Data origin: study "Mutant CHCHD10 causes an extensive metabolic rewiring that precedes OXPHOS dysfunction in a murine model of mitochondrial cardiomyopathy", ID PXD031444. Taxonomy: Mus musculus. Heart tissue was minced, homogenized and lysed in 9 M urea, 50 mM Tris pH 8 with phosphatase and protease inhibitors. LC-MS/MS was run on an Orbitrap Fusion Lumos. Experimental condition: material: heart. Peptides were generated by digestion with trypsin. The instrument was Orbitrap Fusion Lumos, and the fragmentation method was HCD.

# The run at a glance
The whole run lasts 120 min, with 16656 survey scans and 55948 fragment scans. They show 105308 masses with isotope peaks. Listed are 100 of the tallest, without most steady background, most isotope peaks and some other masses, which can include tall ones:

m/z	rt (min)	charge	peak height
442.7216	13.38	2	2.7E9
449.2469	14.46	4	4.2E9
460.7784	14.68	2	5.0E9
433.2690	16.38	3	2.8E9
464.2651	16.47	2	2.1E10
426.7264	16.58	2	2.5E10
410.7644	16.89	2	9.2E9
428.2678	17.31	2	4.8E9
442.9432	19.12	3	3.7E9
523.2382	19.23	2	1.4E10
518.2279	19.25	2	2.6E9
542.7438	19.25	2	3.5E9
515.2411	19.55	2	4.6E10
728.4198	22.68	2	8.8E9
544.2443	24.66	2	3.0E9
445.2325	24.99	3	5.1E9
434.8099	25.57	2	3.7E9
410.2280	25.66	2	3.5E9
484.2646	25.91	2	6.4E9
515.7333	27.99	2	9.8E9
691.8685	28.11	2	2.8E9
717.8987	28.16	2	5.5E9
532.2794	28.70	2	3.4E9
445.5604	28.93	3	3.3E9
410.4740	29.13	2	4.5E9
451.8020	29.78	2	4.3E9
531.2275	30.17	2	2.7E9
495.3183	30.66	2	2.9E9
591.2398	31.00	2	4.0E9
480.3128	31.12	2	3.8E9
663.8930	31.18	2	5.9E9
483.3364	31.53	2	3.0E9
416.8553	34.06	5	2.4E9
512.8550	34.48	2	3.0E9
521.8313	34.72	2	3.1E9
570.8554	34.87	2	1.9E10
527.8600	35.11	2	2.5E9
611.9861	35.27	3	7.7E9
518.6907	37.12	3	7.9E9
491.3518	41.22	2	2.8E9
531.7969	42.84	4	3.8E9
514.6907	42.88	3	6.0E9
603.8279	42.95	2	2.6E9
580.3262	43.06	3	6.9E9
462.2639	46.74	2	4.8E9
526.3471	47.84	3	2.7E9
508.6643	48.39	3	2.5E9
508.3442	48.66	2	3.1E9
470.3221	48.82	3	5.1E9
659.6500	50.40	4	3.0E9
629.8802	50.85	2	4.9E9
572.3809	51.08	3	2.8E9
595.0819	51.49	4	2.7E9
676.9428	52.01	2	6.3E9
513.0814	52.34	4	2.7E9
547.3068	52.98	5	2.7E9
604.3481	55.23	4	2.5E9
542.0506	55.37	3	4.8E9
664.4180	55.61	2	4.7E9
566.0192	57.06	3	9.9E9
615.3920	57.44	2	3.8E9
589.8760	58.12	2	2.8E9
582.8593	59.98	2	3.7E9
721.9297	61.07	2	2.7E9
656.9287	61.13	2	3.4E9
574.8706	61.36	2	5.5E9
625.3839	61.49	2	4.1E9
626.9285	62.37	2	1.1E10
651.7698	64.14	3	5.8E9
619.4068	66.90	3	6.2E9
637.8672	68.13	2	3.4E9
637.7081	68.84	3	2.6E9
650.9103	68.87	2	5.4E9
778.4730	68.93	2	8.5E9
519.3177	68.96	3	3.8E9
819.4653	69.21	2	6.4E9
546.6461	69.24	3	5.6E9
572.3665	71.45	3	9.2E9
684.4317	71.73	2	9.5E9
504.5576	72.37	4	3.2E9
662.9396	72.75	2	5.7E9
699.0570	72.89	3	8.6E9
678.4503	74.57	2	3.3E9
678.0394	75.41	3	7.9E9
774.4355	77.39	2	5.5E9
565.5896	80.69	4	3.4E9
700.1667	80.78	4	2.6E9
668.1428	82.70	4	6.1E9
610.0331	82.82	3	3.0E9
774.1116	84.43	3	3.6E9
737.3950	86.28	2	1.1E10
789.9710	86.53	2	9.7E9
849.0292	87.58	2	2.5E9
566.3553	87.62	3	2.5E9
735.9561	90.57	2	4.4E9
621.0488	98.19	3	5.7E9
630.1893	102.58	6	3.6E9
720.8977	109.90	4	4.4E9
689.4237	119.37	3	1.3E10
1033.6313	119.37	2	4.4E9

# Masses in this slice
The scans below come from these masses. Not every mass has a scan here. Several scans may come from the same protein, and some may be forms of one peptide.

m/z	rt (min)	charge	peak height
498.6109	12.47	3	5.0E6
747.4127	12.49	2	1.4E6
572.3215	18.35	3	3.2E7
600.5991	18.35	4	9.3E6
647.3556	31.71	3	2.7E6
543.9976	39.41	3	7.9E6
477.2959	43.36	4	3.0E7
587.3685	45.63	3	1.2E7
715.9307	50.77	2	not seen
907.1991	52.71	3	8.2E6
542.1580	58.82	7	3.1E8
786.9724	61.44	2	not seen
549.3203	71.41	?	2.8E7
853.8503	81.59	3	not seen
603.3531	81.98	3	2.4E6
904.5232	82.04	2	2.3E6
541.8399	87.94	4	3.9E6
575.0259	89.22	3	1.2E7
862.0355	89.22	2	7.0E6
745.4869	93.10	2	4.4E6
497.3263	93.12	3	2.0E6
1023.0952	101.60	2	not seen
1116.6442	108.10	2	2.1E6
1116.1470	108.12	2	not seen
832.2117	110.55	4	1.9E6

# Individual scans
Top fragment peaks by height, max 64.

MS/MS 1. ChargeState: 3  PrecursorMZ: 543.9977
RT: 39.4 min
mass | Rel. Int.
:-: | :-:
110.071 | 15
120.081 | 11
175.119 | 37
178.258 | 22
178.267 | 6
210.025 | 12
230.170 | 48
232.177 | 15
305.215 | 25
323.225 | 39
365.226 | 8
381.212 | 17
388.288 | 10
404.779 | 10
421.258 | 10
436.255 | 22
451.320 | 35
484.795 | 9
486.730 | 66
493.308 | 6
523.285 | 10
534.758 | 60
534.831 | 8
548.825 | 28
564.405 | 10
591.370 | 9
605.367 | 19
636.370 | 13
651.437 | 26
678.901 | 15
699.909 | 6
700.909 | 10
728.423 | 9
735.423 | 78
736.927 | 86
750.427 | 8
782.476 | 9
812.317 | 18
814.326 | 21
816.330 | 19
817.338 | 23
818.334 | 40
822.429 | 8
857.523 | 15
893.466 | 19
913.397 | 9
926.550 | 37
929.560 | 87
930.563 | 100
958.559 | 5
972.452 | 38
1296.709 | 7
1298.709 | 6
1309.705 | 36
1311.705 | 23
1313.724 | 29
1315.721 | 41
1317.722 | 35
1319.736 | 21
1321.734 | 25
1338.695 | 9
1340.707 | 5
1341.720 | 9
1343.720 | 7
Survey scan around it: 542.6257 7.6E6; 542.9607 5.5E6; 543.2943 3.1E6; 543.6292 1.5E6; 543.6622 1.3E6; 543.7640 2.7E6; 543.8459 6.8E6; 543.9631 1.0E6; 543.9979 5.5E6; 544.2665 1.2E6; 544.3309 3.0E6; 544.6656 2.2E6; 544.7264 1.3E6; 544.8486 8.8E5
Annotated peaks:
175.119 → y(1)
421.258 → y(3)
822.429 → y(6)
893.466 → y(7)
404.779 → b(2)^2
484.795 → b(3)^2
548.825 → b(4)^2
605.367 → b(5)^2
678.901 → b(6)^2
120.081 → immonium F
305.215 → cleaved tag
Putative IDs:
- [TMTpro]-K[TMTpro]AC[Carbamidomethyl]QIFVR | 0.90
From: Heterogeneous nuclear ribonucleoprotein M (Hnrnpm, Q9D0E1)

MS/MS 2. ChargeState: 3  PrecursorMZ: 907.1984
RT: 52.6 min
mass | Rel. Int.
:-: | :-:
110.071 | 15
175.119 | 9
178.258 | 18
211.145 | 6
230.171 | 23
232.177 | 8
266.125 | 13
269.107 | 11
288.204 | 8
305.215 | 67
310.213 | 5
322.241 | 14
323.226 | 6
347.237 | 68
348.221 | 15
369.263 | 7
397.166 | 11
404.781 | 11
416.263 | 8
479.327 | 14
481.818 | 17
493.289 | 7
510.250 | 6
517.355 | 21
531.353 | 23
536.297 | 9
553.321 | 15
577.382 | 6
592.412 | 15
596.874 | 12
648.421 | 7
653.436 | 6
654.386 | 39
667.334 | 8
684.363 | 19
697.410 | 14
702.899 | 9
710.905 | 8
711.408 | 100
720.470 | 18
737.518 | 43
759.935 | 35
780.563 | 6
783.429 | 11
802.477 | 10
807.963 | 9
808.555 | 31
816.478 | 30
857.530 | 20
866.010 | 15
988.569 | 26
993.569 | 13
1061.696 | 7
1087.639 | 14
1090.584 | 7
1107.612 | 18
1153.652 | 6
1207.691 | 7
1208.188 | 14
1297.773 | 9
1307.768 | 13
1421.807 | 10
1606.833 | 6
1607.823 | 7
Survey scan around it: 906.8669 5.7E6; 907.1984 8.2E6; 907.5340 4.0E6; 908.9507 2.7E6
Annotated peaks: -
Putative IDs: no reliable match

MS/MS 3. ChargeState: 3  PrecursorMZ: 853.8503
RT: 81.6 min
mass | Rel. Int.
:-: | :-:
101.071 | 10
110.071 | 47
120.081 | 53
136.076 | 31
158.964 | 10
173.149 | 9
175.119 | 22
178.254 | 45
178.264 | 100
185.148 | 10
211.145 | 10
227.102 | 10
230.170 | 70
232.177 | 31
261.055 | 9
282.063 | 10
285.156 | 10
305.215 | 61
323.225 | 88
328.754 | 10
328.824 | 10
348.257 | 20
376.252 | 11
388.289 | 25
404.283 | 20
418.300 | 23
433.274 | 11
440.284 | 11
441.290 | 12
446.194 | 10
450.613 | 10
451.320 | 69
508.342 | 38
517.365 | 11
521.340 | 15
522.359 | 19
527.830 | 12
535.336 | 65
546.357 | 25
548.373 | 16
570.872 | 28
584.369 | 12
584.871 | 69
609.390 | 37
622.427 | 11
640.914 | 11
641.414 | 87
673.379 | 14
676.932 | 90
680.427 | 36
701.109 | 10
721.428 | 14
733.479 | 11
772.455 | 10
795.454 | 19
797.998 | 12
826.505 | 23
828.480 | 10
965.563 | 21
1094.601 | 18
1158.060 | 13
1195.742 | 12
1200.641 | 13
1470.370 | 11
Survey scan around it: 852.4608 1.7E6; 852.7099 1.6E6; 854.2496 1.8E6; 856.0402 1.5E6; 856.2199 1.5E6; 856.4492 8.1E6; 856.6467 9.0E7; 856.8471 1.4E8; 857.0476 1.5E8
Annotated peaks:
451.320 → y(1)
508.342 → y(2)
609.390 → y(3)
680.427 → y(4)
795.454 → y(5)
965.563 → y(7)
1094.601 → y(8)
535.336 → b(4)^2
584.871 → b(5)^2
641.414 → b(6)^2
676.932 → b(7)^2
733.479 → b(8)^2
797.998 → b(9)^2
826.505 → b(10)^2
101.071 → immonium Q
120.081 → immonium F
305.215 → cleaved tag
Putative IDs:
- [TMTpro]-GK[TMTpro]FQVIAIEGLDATGK[TMTpro] | 0.99
From: UMP-CMP kinase 2, mitochondrial (Cmpk2, Q3U5Q7)

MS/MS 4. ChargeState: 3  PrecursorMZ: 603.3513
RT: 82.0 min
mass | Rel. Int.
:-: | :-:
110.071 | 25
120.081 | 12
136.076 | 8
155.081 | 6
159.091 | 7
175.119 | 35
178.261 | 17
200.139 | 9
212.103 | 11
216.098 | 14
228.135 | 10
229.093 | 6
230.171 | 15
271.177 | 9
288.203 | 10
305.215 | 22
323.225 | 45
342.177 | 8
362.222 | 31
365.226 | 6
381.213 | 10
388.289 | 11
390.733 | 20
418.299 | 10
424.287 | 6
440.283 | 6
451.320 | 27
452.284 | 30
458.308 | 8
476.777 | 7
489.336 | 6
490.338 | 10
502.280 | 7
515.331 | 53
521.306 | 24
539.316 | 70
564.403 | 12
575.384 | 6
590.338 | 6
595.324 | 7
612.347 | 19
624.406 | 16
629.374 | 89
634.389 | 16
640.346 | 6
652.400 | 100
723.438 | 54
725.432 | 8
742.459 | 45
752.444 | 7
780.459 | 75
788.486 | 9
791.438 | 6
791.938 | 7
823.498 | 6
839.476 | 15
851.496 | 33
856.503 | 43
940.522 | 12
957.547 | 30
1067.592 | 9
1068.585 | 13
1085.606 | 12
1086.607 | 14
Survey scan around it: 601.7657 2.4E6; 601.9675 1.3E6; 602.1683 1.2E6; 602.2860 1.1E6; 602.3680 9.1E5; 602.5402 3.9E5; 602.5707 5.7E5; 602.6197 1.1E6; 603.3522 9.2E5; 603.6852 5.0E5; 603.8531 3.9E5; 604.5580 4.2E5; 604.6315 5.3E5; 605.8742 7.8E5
Annotated peaks:
175.119 → y(1)
288.203 → y(2)
458.308 → y(4)
515.331 → y(5)
629.374 → y(6)
742.459 → y(7)
856.503 → y(8)
957.547 → y(9)
1085.606 → y(11)
452.284 → b(1)
539.316 → b(2)
652.400 → b(3)
723.438 → b(4)
780.459 → b(5)
851.496 → b(6)
271.177 → y(2)-NH3
612.347 → y(6)-NH3
725.432 → y(7)-NH3
839.476 → y(8)-NH3
940.522 → y(9)-NH3
1067.592 → y(11)-H2O
1068.585 → y(11)-NH3
521.306 → b(2)-H2O
634.389 → b(3)-H2O
424.287 → a(1)
624.406 → a(3)
823.498 → a(6)
200.139 → internal NL-CO
216.098 → internal TN
228.135 → internal NL
229.093 → internal NGG
342.177 → internal NLN
120.081 → immonium F
305.215 → cleaved tag
1086.607 → y(11) 13C
Putative IDs:
- [TMTpro]-FSLAGATNLNGGLLR | 0.99
From: Inter-alpha-trypsin inhibitor heavy chain H1 (Itih1, Q61702)

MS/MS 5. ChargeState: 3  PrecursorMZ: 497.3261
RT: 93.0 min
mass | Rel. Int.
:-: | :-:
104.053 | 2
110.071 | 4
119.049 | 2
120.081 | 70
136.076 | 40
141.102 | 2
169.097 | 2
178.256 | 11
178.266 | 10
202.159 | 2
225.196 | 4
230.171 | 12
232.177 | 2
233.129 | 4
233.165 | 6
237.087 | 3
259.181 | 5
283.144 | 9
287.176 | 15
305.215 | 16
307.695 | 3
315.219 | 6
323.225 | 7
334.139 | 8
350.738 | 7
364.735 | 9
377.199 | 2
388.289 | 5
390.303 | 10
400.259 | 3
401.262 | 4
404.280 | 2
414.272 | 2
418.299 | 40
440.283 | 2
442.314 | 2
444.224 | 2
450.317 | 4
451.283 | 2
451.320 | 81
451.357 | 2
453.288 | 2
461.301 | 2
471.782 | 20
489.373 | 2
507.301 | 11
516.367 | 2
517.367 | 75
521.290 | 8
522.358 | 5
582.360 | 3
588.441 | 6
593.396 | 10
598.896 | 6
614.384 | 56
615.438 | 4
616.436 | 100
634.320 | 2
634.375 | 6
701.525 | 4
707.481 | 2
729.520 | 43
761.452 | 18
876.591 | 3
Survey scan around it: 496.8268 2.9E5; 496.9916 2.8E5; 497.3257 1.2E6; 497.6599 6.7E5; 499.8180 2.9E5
Annotated peaks:
451.320 → y(1)
614.384 → y(2)
307.695 → y(2)^2
761.452 → y(3)
418.299 → b(1)
517.367 → b(2)
616.436 → b(3)
729.520 → b(4)
876.591 → b(5)
390.303 → a(1)
489.373 → a(2)
588.441 → a(3)
701.525 → a(4)
120.081 → immonium F
136.076 → immonium Y
305.215 → cleaved tag
Putative IDs:
- [TMTpro]-IVVLFYK[TMTpro] | 0.99
From: eIF5-mimic protein 1 (Bzw2, Q91VK1) (or a close relative)

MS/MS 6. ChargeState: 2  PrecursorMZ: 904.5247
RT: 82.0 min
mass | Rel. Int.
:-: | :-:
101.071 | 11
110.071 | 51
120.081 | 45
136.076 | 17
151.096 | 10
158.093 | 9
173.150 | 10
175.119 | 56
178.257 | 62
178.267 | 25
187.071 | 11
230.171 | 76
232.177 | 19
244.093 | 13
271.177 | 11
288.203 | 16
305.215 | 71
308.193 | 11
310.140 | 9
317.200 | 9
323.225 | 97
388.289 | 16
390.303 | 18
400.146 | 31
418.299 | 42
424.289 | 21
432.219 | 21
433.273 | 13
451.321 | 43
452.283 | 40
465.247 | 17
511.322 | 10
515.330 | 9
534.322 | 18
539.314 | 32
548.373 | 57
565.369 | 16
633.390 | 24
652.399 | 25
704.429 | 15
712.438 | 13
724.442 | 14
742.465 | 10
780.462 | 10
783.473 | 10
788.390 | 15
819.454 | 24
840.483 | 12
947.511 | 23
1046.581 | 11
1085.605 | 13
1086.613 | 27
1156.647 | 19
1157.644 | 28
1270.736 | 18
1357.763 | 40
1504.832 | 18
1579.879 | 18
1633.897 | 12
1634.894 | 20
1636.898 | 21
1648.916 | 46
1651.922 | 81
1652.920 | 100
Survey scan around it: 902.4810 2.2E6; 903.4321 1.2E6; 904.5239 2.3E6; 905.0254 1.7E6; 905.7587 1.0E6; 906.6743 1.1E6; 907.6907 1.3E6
Same neutral mass as scan 4, at another charge and at about the same time. Shared peaks include scan 4's b(2), b(3), b(5), y(1), y(2), y(5), y(7) and y(11).
Annotated peaks:
175.119 → y(1)
288.203 → y(2)
515.330 → y(5)
742.465 → y(7)
1085.605 → y(11)
1156.647 → y(12)
452.283 → b(1)
539.314 → b(2)
652.399 → b(3)
780.462 → b(5)
158.093 → y(1)-NH3
271.177 → y(2)-NH3
424.289 → a(1)
511.322 → a(2)
120.081 → immonium F
305.215 → cleaved tag
Putative IDs:
- [TMTpro]-FSLAGATNLNGGLLR | 0.99
From: Inter-alpha-trypsin inhibitor heavy chain H1 (Itih1, Q61702)

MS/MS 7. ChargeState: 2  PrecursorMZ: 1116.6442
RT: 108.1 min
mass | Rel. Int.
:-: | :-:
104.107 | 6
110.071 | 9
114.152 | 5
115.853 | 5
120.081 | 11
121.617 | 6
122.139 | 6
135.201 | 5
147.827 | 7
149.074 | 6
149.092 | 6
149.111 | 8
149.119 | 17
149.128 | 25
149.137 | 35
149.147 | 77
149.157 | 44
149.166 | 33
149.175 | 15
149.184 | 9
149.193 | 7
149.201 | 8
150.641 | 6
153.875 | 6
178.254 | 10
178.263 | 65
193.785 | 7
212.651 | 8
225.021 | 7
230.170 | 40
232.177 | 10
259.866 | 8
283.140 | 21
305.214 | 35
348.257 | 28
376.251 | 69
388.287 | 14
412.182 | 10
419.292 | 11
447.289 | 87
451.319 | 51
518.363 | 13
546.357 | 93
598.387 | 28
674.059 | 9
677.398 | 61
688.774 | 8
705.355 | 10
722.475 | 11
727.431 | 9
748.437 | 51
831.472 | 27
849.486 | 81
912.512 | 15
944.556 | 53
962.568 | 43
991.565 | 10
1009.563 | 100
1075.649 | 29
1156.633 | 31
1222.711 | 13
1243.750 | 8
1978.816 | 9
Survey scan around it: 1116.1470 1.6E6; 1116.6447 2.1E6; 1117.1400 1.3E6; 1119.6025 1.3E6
Annotated peaks:
451.319 → y(1)
598.387 → y(2)
727.431 → y(3)
912.512 → y(5)
1009.563 → y(6)
1156.633 → y(7)
376.251 → b(1)
447.289 → b(2)
546.357 → b(3)
677.398 → b(4)
748.437 → b(5)
849.486 → b(6)
962.568 → b(7)
1075.649 → b(8)
1222.711 → b(9)
831.472 → b(6)-H2O
944.556 → b(7)-H2O
348.257 → a(1)
419.292 → a(2)
518.363 → a(3)
283.140 → internal PGQ
412.182 → internal PGQE
120.081 → immonium F
305.214 → cleaved tag
Putative IDs:
- [TMTpro]-AAVMATLLFPGQEFK[TMTpro] via the M+1 peak | 0.99
From: Methylthioribulose-1-phosphate dehydratase (Apip, Q9WVQ5)

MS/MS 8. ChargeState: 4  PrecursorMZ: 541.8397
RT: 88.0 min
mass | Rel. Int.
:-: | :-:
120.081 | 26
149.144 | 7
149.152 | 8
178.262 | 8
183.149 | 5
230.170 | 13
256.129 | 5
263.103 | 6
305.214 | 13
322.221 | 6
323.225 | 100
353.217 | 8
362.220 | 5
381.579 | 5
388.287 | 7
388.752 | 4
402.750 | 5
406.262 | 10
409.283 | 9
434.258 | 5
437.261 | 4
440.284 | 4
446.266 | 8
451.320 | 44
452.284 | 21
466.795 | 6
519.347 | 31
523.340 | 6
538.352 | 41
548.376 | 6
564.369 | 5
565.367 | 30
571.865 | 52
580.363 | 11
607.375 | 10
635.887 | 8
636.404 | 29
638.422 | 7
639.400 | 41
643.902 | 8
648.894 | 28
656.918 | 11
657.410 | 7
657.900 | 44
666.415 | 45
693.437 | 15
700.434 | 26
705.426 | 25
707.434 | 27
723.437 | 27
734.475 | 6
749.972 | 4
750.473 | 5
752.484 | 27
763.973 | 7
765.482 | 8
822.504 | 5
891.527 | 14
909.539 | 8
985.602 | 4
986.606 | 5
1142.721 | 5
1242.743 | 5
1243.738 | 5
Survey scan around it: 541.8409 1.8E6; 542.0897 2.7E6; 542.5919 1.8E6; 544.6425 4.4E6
Annotated peaks:
409.283 → y(4)^2
466.795 → y(5)^2
523.340 → y(6)^2
1142.721 → y(7)
571.865 → y(7)^2
381.579 → y(7)^3
656.918 → y(9)^2
700.434 → y(10)^2
749.972 → y(11)^2
406.262 → b(1)
519.347 → b(2)
666.415 → b(3)
765.482 → b(4)
909.539 → b(6)
891.527 → b(6)-H2O
986.606 → b(13)-H2O^2
638.422 → a(3)
120.081 → immonium F
305.214 → cleaved tag
750.473 → y(11)^2 13C
Putative IDs:
- [TMTpro]-TLFVSGLPLDIK[TMTpro]PR | 0.99
From: RNA-binding protein with multiple splicing (Rbpms, Q9WVB0)

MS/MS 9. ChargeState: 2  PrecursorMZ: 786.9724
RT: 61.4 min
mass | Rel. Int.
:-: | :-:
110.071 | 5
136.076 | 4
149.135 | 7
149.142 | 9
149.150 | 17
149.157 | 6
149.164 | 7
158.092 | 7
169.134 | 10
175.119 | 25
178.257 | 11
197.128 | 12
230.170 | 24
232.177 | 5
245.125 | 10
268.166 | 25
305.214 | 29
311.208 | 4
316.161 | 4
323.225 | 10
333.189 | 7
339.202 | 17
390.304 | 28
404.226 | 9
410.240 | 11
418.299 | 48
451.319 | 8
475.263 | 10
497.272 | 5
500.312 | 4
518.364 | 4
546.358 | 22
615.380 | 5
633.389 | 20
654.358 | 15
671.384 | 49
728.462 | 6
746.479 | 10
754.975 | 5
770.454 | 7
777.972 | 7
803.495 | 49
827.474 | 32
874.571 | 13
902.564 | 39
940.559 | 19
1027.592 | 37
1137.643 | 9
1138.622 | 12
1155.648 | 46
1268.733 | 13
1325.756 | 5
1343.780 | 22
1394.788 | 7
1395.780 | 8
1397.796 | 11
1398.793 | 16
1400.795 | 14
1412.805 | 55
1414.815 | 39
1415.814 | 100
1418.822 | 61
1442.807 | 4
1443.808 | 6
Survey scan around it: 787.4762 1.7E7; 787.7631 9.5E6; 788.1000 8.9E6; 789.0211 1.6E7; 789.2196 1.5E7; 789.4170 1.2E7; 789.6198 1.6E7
Annotated peaks:
175.119 → y(1)
333.189 → y(3)
404.226 → y(4)
475.263 → y(5)
671.384 → y(7)
770.454 → y(8)
827.474 → y(9)
940.559 → y(10)
1027.592 → y(11)
1155.648 → y(12)
418.299 → b(1)
546.358 → b(2)
633.389 → b(3)
746.479 → b(4)
803.495 → b(5)
902.564 → b(6)
158.092 → y(1)-NH3
245.125 → y(2)-NH3
316.161 → y(3)-NH3
654.358 → y(7)-NH3
1137.643 → y(12)-H2O
1138.622 → y(12)-NH3
615.380 → b(3)-H2O
728.462 → b(4)-H2O
390.304 → a(1)
518.364 → a(2)
874.571 → a(6)
777.972 → prec-H2O^2
169.134 → internal VP-CO
197.128 → internal VP
268.166 → internal PVA
339.202 → internal PVAA
410.240 → internal PVAAA
497.272 → internal PVAAAS
305.214 → cleaved tag
Putative IDs:
- [TMTpro]-LQSLGVPVAAASR | 0.99
From: Magnesium-dependent phosphatase 1 (Mdp1, Q9D967)

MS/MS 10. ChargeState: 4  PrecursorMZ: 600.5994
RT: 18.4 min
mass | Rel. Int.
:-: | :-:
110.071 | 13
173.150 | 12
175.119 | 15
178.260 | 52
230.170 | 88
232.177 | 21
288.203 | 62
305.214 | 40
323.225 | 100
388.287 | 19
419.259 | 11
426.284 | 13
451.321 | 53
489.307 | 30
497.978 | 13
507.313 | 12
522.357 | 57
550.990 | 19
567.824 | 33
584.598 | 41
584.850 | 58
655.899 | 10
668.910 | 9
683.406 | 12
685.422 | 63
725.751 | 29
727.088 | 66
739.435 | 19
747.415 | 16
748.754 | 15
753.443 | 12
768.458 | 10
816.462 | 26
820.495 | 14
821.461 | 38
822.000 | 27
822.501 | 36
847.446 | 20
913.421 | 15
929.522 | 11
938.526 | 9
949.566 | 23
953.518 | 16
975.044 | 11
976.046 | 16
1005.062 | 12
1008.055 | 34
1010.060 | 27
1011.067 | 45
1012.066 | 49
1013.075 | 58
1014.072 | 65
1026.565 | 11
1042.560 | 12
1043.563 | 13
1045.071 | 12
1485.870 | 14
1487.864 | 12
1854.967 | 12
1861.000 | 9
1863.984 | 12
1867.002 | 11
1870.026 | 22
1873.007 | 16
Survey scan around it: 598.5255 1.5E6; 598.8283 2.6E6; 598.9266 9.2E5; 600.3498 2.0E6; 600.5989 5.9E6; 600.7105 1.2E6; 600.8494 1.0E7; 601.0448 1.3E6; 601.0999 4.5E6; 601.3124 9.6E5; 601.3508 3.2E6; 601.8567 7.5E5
Annotated peaks: -
Putative IDs: not identified

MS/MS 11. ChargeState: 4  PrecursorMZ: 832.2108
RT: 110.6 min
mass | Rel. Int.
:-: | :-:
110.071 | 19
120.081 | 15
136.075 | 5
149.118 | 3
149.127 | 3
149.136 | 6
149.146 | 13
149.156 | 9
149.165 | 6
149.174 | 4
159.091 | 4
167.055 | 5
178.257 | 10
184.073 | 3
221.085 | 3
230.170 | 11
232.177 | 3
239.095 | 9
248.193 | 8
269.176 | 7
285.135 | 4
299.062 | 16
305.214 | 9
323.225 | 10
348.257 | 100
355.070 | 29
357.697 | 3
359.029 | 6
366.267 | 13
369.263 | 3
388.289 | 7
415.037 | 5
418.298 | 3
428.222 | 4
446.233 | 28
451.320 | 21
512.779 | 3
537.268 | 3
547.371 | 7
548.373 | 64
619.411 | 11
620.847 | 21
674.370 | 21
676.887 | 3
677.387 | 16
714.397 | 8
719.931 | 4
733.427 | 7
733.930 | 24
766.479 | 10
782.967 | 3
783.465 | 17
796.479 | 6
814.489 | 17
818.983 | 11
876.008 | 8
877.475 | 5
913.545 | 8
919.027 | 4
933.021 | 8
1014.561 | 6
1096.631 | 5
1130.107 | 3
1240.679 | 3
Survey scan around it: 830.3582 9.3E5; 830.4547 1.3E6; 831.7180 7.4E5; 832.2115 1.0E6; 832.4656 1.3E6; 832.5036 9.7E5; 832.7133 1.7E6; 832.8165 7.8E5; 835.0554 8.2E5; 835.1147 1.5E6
Annotated peaks:
451.320 → y(1)
548.373 → y(2)
619.411 → y(3)
766.479 → y(4)
913.545 → y(5)
1240.679 → b(5)
620.847 → b(5)^2
677.387 → b(6)^2
733.930 → b(7)^2
783.465 → b(8)^2
818.983 → b(9)^2
876.008 → b(10)^2
933.021 → b(11)^2
1014.561 → b(12)^2
1130.107 → b(14)-NH3^2
110.071 → immonium H
120.081 → immonium F
136.075 → immonium Y
305.214 → cleaved tag
Putative IDs:
- [TMTpro]-DK[TMTpro]LC[Carbamidomethyl]DLLVANNYFTHFFAPK[TMTpro] | 0.99
From: Inter-alpha-trypsin inhibitor heavy chain H1 (Itih1, Q61702)

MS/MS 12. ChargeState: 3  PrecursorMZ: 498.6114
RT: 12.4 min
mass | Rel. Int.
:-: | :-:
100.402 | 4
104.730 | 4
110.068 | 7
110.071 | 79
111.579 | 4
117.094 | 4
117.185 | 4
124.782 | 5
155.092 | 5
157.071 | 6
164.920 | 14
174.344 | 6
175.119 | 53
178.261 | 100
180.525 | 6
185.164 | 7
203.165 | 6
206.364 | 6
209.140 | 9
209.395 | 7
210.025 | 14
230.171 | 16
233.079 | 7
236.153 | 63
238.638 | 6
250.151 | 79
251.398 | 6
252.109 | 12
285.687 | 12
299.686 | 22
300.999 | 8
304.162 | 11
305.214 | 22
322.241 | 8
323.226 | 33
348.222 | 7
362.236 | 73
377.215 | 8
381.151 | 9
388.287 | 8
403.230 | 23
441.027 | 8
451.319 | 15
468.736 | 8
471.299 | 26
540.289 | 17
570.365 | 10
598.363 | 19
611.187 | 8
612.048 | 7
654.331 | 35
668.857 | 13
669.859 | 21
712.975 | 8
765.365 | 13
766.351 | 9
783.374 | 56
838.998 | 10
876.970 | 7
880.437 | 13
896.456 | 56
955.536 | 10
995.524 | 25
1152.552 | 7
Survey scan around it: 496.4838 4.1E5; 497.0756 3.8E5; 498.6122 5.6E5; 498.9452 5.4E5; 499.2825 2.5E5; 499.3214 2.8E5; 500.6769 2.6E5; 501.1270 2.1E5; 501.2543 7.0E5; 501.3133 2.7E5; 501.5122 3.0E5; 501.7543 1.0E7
Annotated peaks:
175.119 → y(1)
304.162 → y(2)
403.230 → y(3)
540.289 → y(4)
654.331 → y(5)
783.374 → y(6)
896.456 → y(7)
995.524 → y(8)
362.236 → b(1)
250.151 → b(2)^2
598.363 → b(3)
299.686 → b(3)^2
765.365 → y(6)-H2O
766.351 → y(6)-NH3
471.299 → a(2)
570.365 → a(3)
252.109 → internal NH
381.151 → internal ENH
110.071 → immonium H
305.214 → cleaved tag
Putative IDs:
- [TMTpro]-GHVLENHVER | 0.99
From: Inter-alpha-trypsin inhibitor heavy chain H1 (Itih1, Q61702)

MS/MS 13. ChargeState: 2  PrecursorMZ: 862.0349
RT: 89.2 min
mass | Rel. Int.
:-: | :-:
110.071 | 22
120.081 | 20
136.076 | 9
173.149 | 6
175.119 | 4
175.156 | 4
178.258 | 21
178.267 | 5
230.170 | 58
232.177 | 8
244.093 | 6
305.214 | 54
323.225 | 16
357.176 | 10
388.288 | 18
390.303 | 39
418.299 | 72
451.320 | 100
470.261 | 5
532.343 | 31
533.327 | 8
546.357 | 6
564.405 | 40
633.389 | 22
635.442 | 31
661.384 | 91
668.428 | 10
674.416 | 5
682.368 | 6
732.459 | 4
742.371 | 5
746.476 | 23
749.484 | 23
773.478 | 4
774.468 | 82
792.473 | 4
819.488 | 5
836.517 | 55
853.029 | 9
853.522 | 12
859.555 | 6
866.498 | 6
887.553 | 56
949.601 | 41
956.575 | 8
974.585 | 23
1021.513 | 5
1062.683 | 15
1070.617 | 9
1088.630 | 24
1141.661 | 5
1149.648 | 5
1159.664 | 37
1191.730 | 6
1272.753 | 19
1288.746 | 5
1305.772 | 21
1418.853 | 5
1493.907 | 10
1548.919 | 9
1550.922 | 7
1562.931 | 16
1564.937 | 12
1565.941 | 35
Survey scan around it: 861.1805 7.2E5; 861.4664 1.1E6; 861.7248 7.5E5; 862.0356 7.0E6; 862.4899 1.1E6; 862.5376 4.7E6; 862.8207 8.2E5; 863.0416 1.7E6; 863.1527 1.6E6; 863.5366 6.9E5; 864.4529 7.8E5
Annotated peaks:
451.320 → y(1)
564.405 → y(2)
635.442 → y(3)
749.484 → y(4)
836.517 → y(5)
949.601 → y(6)
1062.683 → y(7)
1191.730 → y(8)
1305.772 → y(9)
418.299 → b(1)
532.343 → b(2)
661.384 → b(3)
774.468 → b(4)
887.553 → b(5)
974.585 → b(6)
1088.630 → b(7)
1159.664 → b(8)
1272.753 → b(9)
732.459 → y(4)-NH3
819.488 → y(5)-NH3
1288.746 → y(9)-NH3
956.575 → b(6)-H2O
1070.617 → b(7)-H2O
1141.661 → b(8)-H2O
390.303 → a(1)
633.389 → a(3)
746.476 → a(4)
859.555 → a(5)
853.029 → prec-H2O^2
853.522 → prec-NH3^2
244.093 → internal NE
357.176 → internal NEI
470.261 → internal NEIL
305.214 → cleaved tag
Putative IDs:
- [TMTpro]-INEILSNALK[TMTpro] | 0.99
From: Heterogeneous nuclear ribonucleoprotein M (Hnrnpm, Q9D0E1)

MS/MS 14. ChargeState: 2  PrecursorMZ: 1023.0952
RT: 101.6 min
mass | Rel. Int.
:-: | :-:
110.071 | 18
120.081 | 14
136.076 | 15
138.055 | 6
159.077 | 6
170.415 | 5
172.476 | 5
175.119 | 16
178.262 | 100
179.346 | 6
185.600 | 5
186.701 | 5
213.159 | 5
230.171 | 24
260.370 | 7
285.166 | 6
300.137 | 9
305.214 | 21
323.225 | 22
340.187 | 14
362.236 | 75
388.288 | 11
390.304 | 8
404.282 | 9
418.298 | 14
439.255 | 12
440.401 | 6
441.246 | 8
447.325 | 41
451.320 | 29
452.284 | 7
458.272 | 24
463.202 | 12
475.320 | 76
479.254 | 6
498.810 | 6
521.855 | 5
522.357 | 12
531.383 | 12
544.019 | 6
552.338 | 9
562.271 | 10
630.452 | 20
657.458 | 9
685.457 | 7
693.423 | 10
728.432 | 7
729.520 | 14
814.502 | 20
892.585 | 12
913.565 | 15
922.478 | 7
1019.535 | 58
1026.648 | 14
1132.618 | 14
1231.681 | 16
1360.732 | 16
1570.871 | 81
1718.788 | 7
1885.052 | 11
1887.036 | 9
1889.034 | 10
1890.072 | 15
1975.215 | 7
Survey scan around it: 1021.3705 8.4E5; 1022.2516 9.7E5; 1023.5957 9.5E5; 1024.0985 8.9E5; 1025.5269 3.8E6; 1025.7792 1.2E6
Annotated peaks:
175.119 → y(1)
458.272 → y(4)
922.478 → y(8)
1019.535 → y(9)
1132.618 → y(10)
1231.681 → y(11)
1360.732 → y(12)
1570.871 → y(14)
362.236 → b(1)
475.320 → b(2)
685.457 → b(4)
814.502 → b(5)
913.565 → b(6)
1026.648 → b(7)
441.246 → y(4)-NH3
447.325 → a(2)
657.458 → a(4)
213.159 → internal VI
300.137 → internal PMA
340.187 → internal PIE
439.255 → internal PIEV
463.202 → internal PMAY
552.338 → internal PIEVI
562.271 → internal PMAYV
136.076 → immonium Y
305.214 → cleaved tag
Putative IDs:
- [TMTpro]-GIPIEVIPMAYVPVSR | 0.99
From: Ribose-5-phosphate isomerase (Rpia, P47968)

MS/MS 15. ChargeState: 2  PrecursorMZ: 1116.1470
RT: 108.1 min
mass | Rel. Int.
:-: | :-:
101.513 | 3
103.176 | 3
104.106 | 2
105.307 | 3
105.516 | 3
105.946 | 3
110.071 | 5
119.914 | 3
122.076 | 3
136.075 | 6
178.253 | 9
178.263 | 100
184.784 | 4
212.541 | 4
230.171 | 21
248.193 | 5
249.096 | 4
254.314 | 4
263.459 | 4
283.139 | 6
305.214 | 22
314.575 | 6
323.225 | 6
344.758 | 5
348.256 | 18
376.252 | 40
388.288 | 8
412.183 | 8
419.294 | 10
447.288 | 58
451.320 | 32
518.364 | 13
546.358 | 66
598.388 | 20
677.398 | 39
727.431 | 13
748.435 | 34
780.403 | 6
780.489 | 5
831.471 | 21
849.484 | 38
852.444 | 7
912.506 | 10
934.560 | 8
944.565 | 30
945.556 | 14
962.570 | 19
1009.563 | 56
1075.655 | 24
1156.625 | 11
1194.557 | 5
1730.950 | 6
Annotated peaks:
451.320 → y(1)
598.388 → y(2)
727.431 → y(3)
912.506 → y(5)
1009.563 → y(6)
1156.625 → y(7)
376.252 → b(1)
447.288 → b(2)
546.358 → b(3)
677.398 → b(4)
748.435 → b(5)
849.484 → b(6)
962.570 → b(7)
1075.655 → b(8)
831.471 → b(6)-H2O
348.256 → a(1)
419.294 → a(2)
518.364 → a(3)
283.139 → internal PGQ
412.183 → internal PGQE
305.214 → cleaved tag
Putative IDs:
- [TMTpro]-AAVMATLLFPGQEFK[TMTpro] | 0.99
From: Methylthioribulose-1-phosphate dehydratase (Apip, Q9WVQ5)

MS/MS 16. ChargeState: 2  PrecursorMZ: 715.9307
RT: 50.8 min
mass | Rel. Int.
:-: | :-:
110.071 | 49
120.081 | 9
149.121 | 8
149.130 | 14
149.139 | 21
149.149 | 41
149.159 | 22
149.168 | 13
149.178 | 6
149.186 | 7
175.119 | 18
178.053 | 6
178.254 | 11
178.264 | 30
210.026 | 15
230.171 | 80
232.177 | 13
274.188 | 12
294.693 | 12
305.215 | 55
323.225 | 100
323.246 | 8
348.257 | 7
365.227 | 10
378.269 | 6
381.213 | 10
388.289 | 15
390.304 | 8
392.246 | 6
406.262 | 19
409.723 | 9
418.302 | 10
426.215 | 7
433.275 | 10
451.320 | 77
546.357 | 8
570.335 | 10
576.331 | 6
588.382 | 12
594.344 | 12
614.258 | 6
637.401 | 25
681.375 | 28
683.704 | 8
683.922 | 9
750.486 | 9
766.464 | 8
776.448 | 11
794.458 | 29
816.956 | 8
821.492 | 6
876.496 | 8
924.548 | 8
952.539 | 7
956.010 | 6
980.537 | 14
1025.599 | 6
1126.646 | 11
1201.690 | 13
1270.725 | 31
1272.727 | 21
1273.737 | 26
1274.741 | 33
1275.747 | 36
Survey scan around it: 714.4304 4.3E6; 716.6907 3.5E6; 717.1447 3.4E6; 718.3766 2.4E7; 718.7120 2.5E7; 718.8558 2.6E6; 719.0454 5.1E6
Annotated peaks:
451.320 → y(1)
637.401 → y(2)
750.486 → y(3)
924.548 → y(5)
1025.599 → y(6)
406.262 → b(1)
594.344 → b(3)
681.375 → b(4)
794.458 → b(5)
980.537 → b(6)
576.331 → b(3)-H2O
776.448 → b(5)-H2O
378.269 → a(1)
766.464 → a(5)
952.539 → a(6)
305.215 → cleaved tag
Putative IDs:
- [TMTpro]-TTSSLWK[TMTpro] | 0.99
From: Nitric oxide synthase 3 (Nos3, P70313)

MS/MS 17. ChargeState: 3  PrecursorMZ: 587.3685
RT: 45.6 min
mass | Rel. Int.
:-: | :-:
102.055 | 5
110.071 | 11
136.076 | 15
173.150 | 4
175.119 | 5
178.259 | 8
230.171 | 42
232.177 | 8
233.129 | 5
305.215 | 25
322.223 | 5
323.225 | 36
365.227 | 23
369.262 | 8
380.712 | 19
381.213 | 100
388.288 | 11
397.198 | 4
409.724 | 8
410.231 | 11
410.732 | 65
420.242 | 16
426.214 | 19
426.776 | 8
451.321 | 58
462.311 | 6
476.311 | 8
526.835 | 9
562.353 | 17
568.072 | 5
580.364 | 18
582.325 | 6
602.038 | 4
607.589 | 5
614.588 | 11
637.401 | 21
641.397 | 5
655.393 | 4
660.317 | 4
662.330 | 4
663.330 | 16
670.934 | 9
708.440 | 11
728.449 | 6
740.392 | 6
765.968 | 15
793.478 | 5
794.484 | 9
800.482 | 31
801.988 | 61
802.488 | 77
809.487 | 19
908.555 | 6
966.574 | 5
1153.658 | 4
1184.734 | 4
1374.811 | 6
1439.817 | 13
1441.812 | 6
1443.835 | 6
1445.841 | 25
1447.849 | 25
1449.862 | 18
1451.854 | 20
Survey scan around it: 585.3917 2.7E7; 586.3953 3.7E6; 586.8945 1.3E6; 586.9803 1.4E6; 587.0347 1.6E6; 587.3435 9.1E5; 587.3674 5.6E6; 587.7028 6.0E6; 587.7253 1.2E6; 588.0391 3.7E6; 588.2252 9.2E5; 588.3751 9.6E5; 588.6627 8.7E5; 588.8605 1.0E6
Annotated peaks:
451.321 → y(1)
637.401 → y(2)
708.440 → y(3)
809.487 → y(4)
908.555 → y(5)
670.934 → y(6)^2
420.242 → b(1)
426.776 → b(2)^2
476.311 → b(3)^2
526.835 → b(4)^2
562.353 → b(5)^2
655.393 → b(6)^2
305.215 → cleaved tag
Putative IDs:
- [TMTpro]-DK[TMTpro]VTAWK[TMTpro] | 0.99
From: Inter-alpha-trypsin inhibitor heavy chain H1 (Itih1, Q61702)

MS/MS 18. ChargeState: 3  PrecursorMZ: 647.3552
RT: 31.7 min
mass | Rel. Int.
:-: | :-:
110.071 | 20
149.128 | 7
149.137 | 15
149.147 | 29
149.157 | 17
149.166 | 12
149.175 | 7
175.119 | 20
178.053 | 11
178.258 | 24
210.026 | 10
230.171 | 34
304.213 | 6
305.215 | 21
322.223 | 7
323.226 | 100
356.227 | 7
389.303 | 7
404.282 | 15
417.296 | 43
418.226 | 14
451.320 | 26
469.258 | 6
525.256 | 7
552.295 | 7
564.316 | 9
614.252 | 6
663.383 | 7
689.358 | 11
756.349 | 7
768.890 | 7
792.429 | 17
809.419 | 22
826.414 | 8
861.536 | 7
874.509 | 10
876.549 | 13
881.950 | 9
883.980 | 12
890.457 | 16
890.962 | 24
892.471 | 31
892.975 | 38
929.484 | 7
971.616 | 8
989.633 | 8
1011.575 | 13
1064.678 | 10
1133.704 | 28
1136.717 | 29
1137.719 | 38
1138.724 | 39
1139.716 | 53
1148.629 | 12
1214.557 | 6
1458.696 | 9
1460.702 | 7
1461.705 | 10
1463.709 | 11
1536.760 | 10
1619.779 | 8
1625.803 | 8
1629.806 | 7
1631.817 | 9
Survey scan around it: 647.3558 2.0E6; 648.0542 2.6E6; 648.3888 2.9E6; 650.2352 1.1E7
Annotated peaks: -
Putative IDs: unknown

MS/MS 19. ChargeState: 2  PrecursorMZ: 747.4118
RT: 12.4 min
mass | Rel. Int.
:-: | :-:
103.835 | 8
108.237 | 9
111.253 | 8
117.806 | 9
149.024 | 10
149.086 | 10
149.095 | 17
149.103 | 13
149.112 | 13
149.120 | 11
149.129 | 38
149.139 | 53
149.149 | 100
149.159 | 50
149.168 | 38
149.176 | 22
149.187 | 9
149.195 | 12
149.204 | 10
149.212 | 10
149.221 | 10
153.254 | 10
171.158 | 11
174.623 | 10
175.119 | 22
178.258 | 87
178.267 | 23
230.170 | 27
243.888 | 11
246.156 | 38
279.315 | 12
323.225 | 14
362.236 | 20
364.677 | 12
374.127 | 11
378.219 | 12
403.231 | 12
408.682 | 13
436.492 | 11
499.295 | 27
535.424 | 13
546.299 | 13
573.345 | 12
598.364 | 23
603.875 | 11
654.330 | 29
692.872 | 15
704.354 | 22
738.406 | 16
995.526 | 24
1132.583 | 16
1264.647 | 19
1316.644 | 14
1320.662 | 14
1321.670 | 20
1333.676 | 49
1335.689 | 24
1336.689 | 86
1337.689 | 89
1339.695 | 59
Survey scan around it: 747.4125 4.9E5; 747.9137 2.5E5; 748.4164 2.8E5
Same neutral mass as scan 12, at another charge and at about the same time. Recurring here: scan 12's b(1), b(3), y(1), y(3), y(5) and y(8).
Annotated peaks:
175.119 → y(1)
403.231 → y(3)
654.330 → y(5)
995.526 → y(8)
1132.583 → y(9)
362.236 → b(1)
499.295 → b(2)
598.364 → b(3)
546.299 → b(7)^2
738.406 → prec-H2O^2
Putative IDs:
- [TMTpro]-GHVLENHVER | 0.90
From: Inter-alpha-trypsin inhibitor heavy chain H1 (Itih1, Q61702)

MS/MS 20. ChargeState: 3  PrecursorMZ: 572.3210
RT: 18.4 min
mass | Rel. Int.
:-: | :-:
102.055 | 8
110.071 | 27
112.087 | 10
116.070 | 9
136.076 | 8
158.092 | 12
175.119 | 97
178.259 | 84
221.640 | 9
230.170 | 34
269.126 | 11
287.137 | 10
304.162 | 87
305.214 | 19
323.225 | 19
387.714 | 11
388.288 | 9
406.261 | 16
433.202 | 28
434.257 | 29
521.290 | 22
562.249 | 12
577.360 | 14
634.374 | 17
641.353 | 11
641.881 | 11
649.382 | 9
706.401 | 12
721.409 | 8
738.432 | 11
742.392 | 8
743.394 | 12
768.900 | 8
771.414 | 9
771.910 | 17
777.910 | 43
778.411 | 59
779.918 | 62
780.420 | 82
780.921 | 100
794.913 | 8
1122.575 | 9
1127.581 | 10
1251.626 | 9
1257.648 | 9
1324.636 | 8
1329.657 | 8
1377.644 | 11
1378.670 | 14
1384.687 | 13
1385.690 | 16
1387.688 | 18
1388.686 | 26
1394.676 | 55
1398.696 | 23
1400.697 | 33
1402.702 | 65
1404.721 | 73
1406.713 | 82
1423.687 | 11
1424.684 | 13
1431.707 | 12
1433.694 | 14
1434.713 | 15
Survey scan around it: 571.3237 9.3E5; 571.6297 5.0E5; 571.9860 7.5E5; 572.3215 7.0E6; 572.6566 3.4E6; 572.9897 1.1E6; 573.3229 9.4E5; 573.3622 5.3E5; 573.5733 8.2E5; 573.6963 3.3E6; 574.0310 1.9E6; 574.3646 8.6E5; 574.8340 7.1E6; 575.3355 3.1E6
Annotated peaks:
175.119 → y(1)
304.162 → y(2)
433.202 → y(3)
562.249 → y(4)
641.353 → y(8)^2
434.257 → b(1)
521.290 → b(2)
634.374 → b(3)
721.409 → b(4)
577.360 → b(5)^2
641.881 → b(6)^2
706.401 → b(7)^2
158.092 → y(1)-NH3
287.137 → y(2)-NH3
406.261 → a(1)
649.382 → internal SK[TMTpro]E
102.055 → immonium E
112.087 → immonium R-NH3
305.214 → cleaved tag
Putative IDs:
- [TMTpro]-ESLSK[TMTpro]EEER | 0.99
From: Iron-sulfur clusters transporter ABCB7, mitochondrial (Abcb7, Q61102)

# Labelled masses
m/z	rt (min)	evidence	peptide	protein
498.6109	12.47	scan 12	[TMTpro]-GHVLENHVER	Itih1
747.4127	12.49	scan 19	[TMTpro]-GHVLENHVER	Itih1
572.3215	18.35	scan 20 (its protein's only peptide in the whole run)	[TMTpro]-ESLSK[TMTpro]EEER	Abcb7 (rests on one peptide)
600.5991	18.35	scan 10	unlabelled	-
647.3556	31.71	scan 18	unlabelled	-
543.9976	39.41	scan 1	[TMTpro]-K[TMTpro]AC[Carbamidomethyl]QIFVR	Hnrnpm
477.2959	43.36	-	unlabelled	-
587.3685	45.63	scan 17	[TMTpro]-DK[TMTpro]VTAWK[TMTpro]	Itih1
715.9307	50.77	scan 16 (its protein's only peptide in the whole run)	[TMTpro]-TTSSLWK[TMTpro]	Nos3 (rests on one peptide)
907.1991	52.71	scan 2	unlabelled	-
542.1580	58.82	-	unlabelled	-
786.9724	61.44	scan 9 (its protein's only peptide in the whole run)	[TMTpro]-LQSLGVPVAAASR	Mdp1 (rests on one peptide)
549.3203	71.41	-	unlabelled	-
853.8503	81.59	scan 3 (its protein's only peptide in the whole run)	[TMTpro]-GK[TMTpro]FQVIAIEGLDATGK[TMTpro]	Cmpk2 (rests on one peptide)
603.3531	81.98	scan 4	[TMTpro]-FSLAGATNLNGGLLR	Itih1
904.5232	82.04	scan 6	[TMTpro]-FSLAGATNLNGGLLR	Itih1
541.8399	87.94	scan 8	[TMTpro]-TLFVSGLPLDIK[TMTpro]PR	Rbpms
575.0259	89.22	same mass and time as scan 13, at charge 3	[TMTpro]-INEILSNALK[TMTpro]	Hnrnpm
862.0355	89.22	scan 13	[TMTpro]-INEILSNALK[TMTpro]	Hnrnpm
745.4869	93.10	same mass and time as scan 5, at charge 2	[TMTpro]-IVVLFYK[TMTpro]	Bzw2 (or a close relative)
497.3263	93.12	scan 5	[TMTpro]-IVVLFYK[TMTpro]	Bzw2 (or a close relative)
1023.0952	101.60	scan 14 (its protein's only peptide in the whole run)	[TMTpro]-GIPIEVIPMAYVPVSR	Rpia (rests on one peptide)
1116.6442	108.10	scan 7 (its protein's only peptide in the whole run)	[TMTpro]-AAVMATLLFPGQEFK[TMTpro] via the M+1 peak	Apip (rests on one peptide)
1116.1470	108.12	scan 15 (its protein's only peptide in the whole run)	[TMTpro]-AAVMATLLFPGQEFK[TMTpro]	Apip (rests on one peptide)
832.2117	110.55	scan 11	[TMTpro]-DK[TMTpro]LC[Carbamidomethyl]DLLVANNYFTHFFAPK[TMTpro]	Itih1

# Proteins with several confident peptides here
- Scans 1 and 13: 2 peptides of Heterogeneous nuclear ribonucleoprotein M (Hnrnpm, Q9D0E1). These scans cover residues 371-380 and 650-657 of its 729 residues.
- Scans 4, 6, 11, 12, 17 and 19: 4 peptides of Inter-alpha-trypsin inhibitor heavy chain H1 (Itih1, Q61702). These scans cover residues 112-118, 262-281, 359-373 and 552-561 of its 907 residues.